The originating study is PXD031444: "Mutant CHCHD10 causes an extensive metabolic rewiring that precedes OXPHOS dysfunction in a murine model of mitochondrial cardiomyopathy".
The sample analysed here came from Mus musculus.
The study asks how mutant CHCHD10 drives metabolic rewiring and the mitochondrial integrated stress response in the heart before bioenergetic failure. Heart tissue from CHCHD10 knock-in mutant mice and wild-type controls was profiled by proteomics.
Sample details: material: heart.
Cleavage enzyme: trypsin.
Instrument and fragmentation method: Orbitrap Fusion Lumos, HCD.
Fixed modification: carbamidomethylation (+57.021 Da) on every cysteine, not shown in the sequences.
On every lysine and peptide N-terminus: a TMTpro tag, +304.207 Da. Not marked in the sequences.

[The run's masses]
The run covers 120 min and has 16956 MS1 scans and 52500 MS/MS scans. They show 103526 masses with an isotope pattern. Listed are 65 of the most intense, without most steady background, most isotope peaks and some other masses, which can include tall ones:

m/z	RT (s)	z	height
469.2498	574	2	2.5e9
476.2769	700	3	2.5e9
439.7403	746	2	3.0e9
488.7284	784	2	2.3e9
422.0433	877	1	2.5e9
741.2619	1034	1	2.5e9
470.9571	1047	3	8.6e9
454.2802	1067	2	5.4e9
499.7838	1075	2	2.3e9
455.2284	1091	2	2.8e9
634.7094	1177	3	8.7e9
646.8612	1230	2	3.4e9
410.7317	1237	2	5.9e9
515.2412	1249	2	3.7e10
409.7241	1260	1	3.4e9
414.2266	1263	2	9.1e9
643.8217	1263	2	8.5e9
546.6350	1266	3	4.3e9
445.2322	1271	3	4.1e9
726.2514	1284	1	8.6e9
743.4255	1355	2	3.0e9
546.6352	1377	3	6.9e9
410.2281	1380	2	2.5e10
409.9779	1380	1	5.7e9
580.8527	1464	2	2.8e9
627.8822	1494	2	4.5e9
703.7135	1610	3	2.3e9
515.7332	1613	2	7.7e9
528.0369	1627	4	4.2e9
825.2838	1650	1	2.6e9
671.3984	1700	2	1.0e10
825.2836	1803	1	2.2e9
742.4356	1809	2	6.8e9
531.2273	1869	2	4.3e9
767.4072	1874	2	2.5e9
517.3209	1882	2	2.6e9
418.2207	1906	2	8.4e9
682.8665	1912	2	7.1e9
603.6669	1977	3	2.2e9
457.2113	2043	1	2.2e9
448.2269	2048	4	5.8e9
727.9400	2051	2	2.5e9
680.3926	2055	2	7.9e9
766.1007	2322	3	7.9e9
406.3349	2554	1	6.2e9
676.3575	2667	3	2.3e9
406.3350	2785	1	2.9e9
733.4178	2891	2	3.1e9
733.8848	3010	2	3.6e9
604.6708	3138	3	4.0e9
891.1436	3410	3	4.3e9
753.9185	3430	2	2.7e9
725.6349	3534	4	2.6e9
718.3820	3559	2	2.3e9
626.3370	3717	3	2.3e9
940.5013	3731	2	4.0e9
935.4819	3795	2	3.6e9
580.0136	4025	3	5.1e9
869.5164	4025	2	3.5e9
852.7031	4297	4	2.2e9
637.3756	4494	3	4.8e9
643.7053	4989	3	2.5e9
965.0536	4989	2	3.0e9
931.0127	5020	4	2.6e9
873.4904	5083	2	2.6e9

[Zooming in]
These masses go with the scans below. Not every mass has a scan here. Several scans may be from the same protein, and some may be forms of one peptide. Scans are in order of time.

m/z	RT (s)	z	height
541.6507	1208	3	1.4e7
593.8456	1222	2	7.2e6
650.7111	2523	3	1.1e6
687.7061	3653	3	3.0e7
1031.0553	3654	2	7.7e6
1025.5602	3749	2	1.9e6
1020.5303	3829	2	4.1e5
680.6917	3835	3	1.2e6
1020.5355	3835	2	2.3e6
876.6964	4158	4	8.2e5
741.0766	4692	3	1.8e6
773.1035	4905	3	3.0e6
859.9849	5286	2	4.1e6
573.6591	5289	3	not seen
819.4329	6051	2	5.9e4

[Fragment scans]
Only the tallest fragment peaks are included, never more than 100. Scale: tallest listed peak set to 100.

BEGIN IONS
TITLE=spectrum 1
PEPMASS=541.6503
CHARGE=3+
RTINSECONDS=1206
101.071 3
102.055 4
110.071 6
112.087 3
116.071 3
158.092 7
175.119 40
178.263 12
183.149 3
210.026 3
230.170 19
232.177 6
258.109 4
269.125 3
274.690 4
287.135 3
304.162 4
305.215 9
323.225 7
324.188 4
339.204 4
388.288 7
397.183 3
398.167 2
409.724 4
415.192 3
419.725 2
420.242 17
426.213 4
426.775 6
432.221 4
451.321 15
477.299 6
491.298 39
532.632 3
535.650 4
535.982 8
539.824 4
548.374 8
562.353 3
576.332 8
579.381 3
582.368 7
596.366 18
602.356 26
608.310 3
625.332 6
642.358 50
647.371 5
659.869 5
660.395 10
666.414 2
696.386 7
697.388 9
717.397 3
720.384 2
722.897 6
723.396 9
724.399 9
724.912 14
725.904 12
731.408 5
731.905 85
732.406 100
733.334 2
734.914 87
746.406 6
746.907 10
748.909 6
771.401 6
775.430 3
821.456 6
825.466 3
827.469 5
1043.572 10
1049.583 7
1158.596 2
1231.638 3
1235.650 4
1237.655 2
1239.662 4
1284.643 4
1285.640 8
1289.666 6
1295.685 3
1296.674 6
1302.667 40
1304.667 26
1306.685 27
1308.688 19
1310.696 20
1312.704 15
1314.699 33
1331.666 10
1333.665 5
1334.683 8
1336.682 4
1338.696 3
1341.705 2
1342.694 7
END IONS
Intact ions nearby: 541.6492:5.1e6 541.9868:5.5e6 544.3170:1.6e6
Interpreted peaks:
y1 175.119
y2 304.162
y3 432.221
y5 642.358
y6 771.401
y7++ 602.356
b1 420.242
b2++ 426.775
b3++ 491.298
b4++ 539.824
b5++ 596.366
b6++ 660.395
b7++ 724.912
y1-NH3 158.092
y2-NH3 287.135
y3-NH3 415.192
y5-NH3 625.332
parent-H2O+++ 535.650
int(PLQ) 339.204
imm. Q 101.071
imm. E 102.055
imm. R-NH3 112.087
tag ion 305.215
parent-H2O+++ M+1 535.982
Best match: DKEPLQER [99%]

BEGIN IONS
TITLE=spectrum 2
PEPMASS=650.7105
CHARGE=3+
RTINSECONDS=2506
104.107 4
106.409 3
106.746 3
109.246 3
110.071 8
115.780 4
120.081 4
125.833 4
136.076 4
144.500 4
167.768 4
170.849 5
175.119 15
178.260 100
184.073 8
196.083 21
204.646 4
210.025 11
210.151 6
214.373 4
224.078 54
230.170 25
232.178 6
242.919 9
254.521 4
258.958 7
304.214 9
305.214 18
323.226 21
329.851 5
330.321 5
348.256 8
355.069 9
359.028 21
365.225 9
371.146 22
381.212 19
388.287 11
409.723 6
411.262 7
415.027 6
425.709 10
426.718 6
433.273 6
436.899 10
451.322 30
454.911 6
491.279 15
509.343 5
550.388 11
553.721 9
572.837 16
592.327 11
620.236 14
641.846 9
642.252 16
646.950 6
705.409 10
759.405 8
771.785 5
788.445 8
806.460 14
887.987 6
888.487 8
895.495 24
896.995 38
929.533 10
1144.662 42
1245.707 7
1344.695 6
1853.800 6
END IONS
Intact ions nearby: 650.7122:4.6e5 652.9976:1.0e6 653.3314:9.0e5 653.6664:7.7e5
Interpreted peaks:
y1 451.322
y2++ 304.214
y4++ 411.262
y7 1144.662
y7++ 572.837
y8 1245.707
b2 491.279
b3 592.327
b4 705.409
b5 806.460
b5-H2O 788.445
a1 348.256
tag ion 305.214
Best match: ADTLTPPEVDRK [99%]

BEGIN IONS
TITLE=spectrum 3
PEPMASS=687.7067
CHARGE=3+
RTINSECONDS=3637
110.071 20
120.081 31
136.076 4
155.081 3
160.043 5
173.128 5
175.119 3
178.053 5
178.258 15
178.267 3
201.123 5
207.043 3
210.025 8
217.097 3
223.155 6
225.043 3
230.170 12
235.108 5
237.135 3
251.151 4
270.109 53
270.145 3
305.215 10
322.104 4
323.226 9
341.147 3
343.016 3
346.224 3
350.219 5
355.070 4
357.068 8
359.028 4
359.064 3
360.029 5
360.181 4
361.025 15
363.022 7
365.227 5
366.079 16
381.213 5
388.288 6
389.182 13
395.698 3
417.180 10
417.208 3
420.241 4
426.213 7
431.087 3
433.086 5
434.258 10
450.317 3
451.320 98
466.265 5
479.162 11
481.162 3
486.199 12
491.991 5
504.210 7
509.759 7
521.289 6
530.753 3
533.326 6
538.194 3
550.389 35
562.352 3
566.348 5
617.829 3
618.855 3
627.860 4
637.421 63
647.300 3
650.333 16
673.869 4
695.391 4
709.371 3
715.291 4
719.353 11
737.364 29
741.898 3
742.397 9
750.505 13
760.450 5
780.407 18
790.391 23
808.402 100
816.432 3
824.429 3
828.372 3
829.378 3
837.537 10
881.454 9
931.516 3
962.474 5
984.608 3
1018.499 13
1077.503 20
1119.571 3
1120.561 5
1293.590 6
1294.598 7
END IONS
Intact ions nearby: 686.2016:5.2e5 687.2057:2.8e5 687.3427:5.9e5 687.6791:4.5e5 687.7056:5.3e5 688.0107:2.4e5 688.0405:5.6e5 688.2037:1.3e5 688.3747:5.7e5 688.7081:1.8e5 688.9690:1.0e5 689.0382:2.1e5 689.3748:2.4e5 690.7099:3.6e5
Interpreted peaks:
y1 451.320
y2 550.389
y3 637.421
y4 750.505
y5 837.537
y6 984.608
b1 434.258
b2 521.289
b3 650.333
b4 737.364
b5 808.402
b7 962.474
b8 1077.503
b4-H2O 719.353
b5-H2O 790.391
b10-H2O 1293.590
a4 709.371
a5 780.407
int(PG) 155.081
int(SL-CO) 173.128
int(SL) 201.123
int(FS-H2O) 217.097
int(FS) 235.108
int(PGD) 270.109
int(APGD) 341.147
int(PGDF) 417.180
int(PGDFS) 504.210
imm. F 120.081
tag ion 305.215
b10-H2O M+1 1294.598
Best match: ESESAPGDFSLSVK [99%]

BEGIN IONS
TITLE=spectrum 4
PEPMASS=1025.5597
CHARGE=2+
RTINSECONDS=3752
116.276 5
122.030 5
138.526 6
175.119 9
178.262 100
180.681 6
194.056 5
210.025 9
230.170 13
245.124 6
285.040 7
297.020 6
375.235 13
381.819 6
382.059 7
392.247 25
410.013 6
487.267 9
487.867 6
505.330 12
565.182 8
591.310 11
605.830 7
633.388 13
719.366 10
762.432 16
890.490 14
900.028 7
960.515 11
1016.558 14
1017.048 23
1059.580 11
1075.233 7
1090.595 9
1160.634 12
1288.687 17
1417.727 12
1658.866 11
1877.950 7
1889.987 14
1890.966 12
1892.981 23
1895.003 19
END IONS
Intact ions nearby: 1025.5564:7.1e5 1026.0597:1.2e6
Interpreted peaks:
y1 175.119
y3 375.235
y5 591.310
y6 719.366
y8 960.515
y9 1059.580
y10 1160.634
y11 1288.687
y12 1417.727
y14 1658.866
b1 392.247
b2 505.330
b3 633.388
b4 762.432
b5 890.490
y2-NH3 245.124
parent-H2O++ 1016.558
parent-NH3++ 1017.048
Best match: SLQEQTVQLQSELSR [99%]

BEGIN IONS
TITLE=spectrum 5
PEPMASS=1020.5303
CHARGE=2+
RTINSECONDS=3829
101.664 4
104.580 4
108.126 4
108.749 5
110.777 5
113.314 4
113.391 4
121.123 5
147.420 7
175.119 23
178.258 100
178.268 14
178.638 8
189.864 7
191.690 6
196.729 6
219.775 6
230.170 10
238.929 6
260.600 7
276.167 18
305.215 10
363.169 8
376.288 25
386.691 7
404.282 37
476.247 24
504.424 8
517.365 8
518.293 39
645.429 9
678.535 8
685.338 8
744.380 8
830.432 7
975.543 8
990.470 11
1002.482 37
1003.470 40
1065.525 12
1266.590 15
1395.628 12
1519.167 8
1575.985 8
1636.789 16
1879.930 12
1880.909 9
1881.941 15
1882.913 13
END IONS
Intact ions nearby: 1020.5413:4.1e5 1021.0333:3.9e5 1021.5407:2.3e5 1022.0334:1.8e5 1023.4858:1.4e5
Interpreted peaks:
y1 175.119
y4 518.293
y9 1065.525
y11 1266.590
y12 1395.628
y14 1636.789
b1 404.282
b2 517.365
b3 645.429
b6 975.543
a1 376.288
tag ion 305.215
Best match: VLQENSPTFSDLTER [98%]

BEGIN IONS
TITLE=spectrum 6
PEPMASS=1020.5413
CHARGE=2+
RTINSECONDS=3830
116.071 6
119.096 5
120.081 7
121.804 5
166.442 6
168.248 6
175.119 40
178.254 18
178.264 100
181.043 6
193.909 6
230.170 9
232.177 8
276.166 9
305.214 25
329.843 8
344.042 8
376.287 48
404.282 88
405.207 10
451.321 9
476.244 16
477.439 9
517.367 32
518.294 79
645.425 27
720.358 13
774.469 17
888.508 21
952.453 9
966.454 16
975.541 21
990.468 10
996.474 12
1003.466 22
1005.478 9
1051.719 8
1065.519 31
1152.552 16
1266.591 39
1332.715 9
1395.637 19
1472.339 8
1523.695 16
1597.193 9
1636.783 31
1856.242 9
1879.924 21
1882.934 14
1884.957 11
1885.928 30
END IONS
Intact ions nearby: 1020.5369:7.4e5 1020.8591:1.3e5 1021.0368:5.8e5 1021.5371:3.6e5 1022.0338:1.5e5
Same precursor as scan 5 and at about the same time. The peaks in common include scan 5's b3, b6, y1, y4, y9, y11, y12 and y14.
Interpreted peaks:
y1 175.119
y3 405.207
y4 518.294
y6 720.358
y9 1065.519
y10 1152.552
y11 1266.591
y12 1395.637
y13 1523.695
y14 1636.783
b1 404.282
b2 517.367
b3 645.425
b4 774.469
b5 888.508
b6 975.541
a1 376.287
imm. F 120.081
tag ion 305.214
Best match: VLQENSPTFSDLTER [90%]

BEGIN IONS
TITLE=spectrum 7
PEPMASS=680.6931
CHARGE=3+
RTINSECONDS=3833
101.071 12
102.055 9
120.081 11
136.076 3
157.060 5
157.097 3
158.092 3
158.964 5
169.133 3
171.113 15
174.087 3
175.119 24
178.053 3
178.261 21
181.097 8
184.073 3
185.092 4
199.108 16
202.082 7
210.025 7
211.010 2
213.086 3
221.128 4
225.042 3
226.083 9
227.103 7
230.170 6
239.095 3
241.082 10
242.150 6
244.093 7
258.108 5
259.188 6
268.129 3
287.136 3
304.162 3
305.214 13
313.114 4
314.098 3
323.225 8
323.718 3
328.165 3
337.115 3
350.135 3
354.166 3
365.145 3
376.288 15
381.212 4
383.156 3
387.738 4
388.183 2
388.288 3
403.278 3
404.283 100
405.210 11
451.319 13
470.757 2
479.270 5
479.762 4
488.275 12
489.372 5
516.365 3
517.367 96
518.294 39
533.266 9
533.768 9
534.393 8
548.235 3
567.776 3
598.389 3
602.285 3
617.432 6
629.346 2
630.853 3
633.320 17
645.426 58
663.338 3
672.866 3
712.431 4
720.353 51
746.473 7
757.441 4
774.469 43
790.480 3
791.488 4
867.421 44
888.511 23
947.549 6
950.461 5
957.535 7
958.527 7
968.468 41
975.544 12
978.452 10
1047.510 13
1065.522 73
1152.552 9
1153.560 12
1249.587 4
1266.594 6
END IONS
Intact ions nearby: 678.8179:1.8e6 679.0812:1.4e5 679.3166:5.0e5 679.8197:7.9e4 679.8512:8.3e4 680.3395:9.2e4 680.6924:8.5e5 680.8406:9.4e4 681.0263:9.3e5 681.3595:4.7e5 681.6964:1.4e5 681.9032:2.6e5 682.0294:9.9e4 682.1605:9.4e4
Same neutral mass as scan 6, at another charge and at about the same time. Recurring here: scan 6's b6, y1, y3, y4, y6, y9, y10 and y11.
Interpreted peaks:
y1 175.119
y2 304.162
y3 405.210
y4 518.294
y5 633.320
y6 720.353
y7 867.421
y8 968.468
y9 1065.522
y9++ 533.266
y10 1152.552
y11 1266.594
b1 404.283
b2 517.367
b3 645.426
b4 774.469
b5 888.511
b6 975.544
y1-NH3 158.092
y2-NH3 287.136
y3-NH3 388.183
y8-H2O 950.461
y9-H2O 1047.510
y10-H2O++ 567.776
b4-NH3 757.441
b6-H2O 957.535
a1 376.288
a2 489.372
a3 617.432
a4 746.473
a6 947.549
int(SP-CO) 157.097
int(PT-CO) 171.113
int(NS-CO) 174.087
int(PT-H2O) 181.097
int(NS-H2O) 184.073
int(SP) 185.092
int(PT) 199.108
int(NS) 202.082
int(EN-H2O) 226.083
int(LQ) 242.150
int(EN) 244.093
int(QE) 258.108
int(FSD) 350.135
int(PTFSD) 548.235
imm. Q 101.071
imm. E 102.055
imm. F 120.081
tag ion 305.214
y9++ M+1 533.768
y10 M+1 1153.560
Best match: VLQENSPTFSDLTER [99%]

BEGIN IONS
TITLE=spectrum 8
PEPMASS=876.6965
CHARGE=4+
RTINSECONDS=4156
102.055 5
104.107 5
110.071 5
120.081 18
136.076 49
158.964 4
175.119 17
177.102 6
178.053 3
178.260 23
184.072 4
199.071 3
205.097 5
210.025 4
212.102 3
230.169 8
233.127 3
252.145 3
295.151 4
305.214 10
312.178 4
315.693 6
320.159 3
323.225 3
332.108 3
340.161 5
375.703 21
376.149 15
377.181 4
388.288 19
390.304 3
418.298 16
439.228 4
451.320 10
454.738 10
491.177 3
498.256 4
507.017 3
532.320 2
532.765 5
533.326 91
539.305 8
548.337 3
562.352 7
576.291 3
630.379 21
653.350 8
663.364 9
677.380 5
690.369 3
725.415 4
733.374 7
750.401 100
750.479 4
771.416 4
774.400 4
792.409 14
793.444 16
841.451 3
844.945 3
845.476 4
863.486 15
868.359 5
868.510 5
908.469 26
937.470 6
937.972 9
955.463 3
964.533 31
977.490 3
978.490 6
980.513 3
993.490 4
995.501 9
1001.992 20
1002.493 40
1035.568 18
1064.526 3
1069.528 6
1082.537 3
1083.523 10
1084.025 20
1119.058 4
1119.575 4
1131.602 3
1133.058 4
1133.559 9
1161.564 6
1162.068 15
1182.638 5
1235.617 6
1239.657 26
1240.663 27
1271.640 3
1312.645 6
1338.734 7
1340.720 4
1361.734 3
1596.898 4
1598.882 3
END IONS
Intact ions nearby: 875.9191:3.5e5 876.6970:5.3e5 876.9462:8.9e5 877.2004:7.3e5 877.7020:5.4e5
Interpreted peaks:
y1 175.119
y2 312.178
y4 539.305
y5 653.350
y6 750.401
y6++ 375.703
y7 863.486
y8 964.533
y9 1035.568
y10 1182.638
y11 1239.657
y12 1338.734
b1 418.298
b2 533.326
b3 630.379
b4 793.444
b5 908.469
b6 995.501
b7 1082.537
b11++ 937.470
b12++ 1001.992
b13++ 1083.523
b14++ 1133.058
b15++ 1161.564
y2-NH3 295.151
y6-NH3 733.374
b6-H2O 977.490
b7-H2O 1064.526
a1 390.304
int(GF-CO) 177.102
int(GF) 205.097
int(PN) 212.102
int(YVG) 320.159
int(SED) 332.108
int(PNQ) 340.161
int(DPY) 376.149
int(GFAT) 377.181
int(PNQV) 439.228
int(DPYD) 491.177
int(DK) 548.337
int(KE) 562.352
int(PNQVH) 576.291
int(DDK) 663.364
int(DKE) 677.380
int(KEY) 725.415
int(EDDK) 792.409
imm. E 102.055
imm. H 110.071
imm. F 120.081
imm. Y 136.076
tag ion 305.214
b11++ M+1 937.972
b12++ M+1 1002.493
b13++ M+1 1084.025
b14++ M+1 1133.559
b15++ M+1 1162.068
y11 M+1 1240.663
Best match: LDPYDSSEDDKEYVGFATLPNQVHR [99%]

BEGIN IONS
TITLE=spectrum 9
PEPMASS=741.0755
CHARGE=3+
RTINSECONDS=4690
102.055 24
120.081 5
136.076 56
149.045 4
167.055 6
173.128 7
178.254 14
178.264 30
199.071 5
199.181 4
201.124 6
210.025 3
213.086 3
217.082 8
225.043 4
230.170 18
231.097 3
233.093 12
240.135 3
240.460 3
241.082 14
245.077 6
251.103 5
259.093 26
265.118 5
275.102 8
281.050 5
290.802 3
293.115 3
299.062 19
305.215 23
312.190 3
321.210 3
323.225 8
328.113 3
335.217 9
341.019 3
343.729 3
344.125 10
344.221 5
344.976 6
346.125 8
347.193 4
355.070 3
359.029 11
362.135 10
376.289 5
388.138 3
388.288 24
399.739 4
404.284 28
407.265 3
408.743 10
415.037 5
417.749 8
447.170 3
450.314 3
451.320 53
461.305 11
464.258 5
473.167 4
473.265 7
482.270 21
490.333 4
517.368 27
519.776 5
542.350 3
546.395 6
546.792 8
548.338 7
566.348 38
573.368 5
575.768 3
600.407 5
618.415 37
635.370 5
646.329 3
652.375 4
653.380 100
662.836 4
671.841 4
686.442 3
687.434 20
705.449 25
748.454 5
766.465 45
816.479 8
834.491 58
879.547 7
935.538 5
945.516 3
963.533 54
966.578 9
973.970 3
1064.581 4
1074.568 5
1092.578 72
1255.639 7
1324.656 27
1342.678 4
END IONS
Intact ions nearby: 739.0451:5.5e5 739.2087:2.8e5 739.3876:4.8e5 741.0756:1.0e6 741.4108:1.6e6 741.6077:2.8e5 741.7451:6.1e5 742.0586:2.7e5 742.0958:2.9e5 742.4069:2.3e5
Interpreted peaks:
y1 451.320
y2 566.348
y3 653.380
y4 766.465
y5 879.547
y6 966.578
b1 404.284
b2 517.368
b3 618.415
b4 705.449
b5 834.491
b6 963.533
b7 1092.578
b8 1255.639
b9 1342.678
y2-H2O 548.338
y3-H2O 635.370
y4-H2O 748.454
b3-H2O 600.407
b4-H2O 687.434
b5-H2O 816.479
b6-H2O 945.516
b7-H2O 1074.568
b9-H2O 1324.656
a1 376.289
a6 935.538
a7 1064.581
int(SL-CO) 173.128
int(SE-H2O) 199.071
int(SL) 201.124
int(SE) 217.082
int(EE-CO) 231.097
int(YS-H2O) 233.093
int(EE-H2O) 241.082
int(YS) 251.103
int(EE) 259.093
int(EY-CO) 265.118
int(EY-H2O) 275.102
int(EY) 293.115
int(SEE-H2O) 328.113
int(SEE) 346.125
int(EEE) 388.138
int(TSEE) 447.170
imm. E 102.055
imm. Y 136.076
tag ion 305.215
Best match: VLTSEEEYSLLSDK [99%]

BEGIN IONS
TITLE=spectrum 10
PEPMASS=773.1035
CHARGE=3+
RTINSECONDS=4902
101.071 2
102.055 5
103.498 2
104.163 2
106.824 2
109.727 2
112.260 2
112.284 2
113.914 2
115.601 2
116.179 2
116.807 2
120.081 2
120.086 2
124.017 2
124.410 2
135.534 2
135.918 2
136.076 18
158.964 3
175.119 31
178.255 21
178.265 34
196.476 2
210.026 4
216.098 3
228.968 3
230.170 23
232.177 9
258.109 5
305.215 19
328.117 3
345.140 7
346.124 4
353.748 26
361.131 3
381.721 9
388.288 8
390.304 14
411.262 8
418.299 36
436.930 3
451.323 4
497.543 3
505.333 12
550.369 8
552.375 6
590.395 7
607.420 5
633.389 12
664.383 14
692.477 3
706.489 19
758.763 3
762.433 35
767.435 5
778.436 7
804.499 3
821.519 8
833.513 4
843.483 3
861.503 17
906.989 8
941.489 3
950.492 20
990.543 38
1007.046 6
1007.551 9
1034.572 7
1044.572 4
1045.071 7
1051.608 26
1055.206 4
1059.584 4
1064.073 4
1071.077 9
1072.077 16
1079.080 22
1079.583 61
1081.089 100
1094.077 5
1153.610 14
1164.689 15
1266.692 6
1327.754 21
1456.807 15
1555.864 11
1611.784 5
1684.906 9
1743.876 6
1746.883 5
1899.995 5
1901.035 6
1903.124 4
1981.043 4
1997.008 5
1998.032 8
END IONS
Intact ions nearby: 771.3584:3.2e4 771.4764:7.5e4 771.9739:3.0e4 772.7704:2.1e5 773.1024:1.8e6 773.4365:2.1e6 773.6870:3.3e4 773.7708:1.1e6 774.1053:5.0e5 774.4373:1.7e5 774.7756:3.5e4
Interpreted peaks:
y1 175.119
y2 607.420
y3 706.489
y3++ 353.748
y4 821.519
y4++ 411.262
y6 1051.608
y7 1164.689
y8 1327.754
y8++ 664.383
y9 1456.807
y10 1555.864
y10++ 778.436
y11 1684.906
y12++ 906.989
y13 1899.995
b1 418.299
b2 505.333
b3 633.389
b4 762.433
b5 861.503
b6 990.543
b7 1153.610
b8 1266.692
y2-NH3 590.395
y6-NH3 1034.572
y13-H2O++ 941.489
b5-H2O 843.483
a1 390.304
int(SQ) 216.098
int(QE) 258.109
int(SQE) 345.140
int(TED) 346.124
imm. Q 101.071
imm. E 102.055
imm. Y 136.076
tag ion 305.215
Best match: LSQEVEYLTEDVKR [99%]

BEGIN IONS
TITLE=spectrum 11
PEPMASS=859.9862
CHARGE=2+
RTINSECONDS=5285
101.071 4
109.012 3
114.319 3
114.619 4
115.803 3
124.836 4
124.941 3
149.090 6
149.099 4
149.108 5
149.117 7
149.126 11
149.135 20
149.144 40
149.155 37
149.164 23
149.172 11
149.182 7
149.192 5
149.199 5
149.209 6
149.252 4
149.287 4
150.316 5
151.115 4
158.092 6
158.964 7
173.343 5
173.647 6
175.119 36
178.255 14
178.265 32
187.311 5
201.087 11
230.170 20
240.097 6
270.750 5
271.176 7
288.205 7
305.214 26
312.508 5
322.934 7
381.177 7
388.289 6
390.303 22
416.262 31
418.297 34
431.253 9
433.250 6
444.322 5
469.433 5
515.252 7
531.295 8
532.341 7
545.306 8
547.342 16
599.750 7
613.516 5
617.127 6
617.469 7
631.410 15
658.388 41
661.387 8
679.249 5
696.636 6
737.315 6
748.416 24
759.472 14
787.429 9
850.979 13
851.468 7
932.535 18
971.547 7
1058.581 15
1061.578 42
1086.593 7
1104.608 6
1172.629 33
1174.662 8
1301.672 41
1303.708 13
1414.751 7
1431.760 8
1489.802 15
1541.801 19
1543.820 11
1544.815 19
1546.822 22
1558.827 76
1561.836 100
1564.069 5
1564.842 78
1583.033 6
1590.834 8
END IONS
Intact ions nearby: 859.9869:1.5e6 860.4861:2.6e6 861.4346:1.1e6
Interpreted peaks:
y1 175.119
y2 288.205
y3 416.262
y4 545.306
y5 658.388
y6 787.429
y8 971.547
y9 1058.581
y10 1172.629
y11 1301.672
b1 418.297
b2 547.342
b3 661.387
b4 748.416
b6 932.535
b7 1061.578
b8 1174.662
b9 1303.708
b10 1431.760
y1-NH3 158.092
y2-NH3 271.176
b10-NH3 1414.751
a1 390.303
parent-H2O++ 850.979
parent-NH3++ 851.468
imm. Q 101.071
tag ion 305.214
Best match: LENSLAELEQLR [99%]

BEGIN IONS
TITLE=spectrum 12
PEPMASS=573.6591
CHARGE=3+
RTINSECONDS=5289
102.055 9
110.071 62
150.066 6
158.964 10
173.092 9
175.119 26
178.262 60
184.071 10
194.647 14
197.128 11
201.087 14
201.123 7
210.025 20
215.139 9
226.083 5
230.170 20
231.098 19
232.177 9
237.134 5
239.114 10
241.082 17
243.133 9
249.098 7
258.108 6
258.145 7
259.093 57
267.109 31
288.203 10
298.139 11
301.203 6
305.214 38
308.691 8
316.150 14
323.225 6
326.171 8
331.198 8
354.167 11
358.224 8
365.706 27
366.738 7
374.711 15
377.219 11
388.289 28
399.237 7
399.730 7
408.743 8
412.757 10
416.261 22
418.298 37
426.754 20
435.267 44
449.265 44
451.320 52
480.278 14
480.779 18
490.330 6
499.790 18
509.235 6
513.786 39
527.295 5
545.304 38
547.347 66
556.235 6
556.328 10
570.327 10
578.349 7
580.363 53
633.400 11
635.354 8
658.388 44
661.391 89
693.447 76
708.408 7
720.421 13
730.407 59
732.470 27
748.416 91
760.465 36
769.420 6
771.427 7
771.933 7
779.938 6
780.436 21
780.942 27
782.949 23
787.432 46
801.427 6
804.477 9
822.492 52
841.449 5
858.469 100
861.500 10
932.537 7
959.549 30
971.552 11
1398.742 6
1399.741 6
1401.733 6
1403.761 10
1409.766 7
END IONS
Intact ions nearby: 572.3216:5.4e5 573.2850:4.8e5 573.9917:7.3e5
The same neutral mass as scan 11, in a different charge state and at about the same time. The peaks in common include that scan's b6, y1, y2, y3, y4, y5, y6 and y8.
Interpreted peaks:
y1 175.119
y2 288.203
y3 416.261
y4 545.304
y5 658.388
y6 787.432
y7 858.469
y8 971.552
b1 418.298
b4 748.416
b5 861.500
b6 932.537
y3-NH3 399.237
y4-H2O 527.295
y6-H2O 769.420
y7-NH3 841.449
b4-H2O 730.407
a4 720.421
imm. E 102.055
tag ion 305.214
Best match: LENSLAELEQLR [99%]

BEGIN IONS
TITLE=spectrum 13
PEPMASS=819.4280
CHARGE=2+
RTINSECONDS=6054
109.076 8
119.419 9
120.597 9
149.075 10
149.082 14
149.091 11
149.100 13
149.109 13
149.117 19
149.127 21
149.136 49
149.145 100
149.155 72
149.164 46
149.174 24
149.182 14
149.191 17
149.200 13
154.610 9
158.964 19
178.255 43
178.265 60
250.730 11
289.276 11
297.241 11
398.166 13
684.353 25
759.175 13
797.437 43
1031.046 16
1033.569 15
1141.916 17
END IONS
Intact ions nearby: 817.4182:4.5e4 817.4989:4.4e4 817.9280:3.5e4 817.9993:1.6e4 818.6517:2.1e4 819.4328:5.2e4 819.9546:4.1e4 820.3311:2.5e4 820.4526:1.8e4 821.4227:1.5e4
Interpreted peaks: none
Best match: no reliable match

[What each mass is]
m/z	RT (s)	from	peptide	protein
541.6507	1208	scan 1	DKEPLQER	Mypn
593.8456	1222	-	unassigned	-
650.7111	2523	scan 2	ADTLTPPEVDRK	Septin4
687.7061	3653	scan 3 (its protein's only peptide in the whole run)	ESESAPGDFSLSVK	Grb2 (rests on one peptide)
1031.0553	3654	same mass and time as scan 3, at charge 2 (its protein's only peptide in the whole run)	ESESAPGDFSLSVK	Grb2 (rests on one peptide)
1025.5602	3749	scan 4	SLQEQTVQLQSELSR	Tpr
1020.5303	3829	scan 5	VLQENSPTFSDLTER	Mypn
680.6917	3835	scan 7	VLQENSPTFSDLTER	Mypn
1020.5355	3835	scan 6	VLQENSPTFSDLTER	Mypn
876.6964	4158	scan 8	LDPYDSSEDDKEYVGFATLPNQVHR	Septin4
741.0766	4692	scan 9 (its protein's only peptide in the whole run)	VLTSEEEYSLLSDK	Niban1 (rests on one peptide)
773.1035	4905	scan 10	LSQEVEYLTEDVKR	Tpr
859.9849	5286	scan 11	LENSLAELEQLR	Tpr
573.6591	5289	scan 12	LENSLAELEQLR	Tpr
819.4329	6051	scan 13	unassigned	-

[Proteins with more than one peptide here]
- Scans 1, 5, 6 and 7: 2 peptides of Myopalladin (Mypn, Q5DTJ9). These scans cover residues 189-203 and 1057-1064 of its 1315 residues.
- Scans 2 and 8: 2 peptides of Septin-4 (Septin4, P28661). These scans cover residues 112-136 and 291-302 of its 478 residues.
- Scans 4, 10, 11 and 12: 3 peptides of Nucleoprotein TPR (Tpr, F6ZDS4). These scans cover residues 208-221, 657-668 and 1587-1601 of its 2431 residues.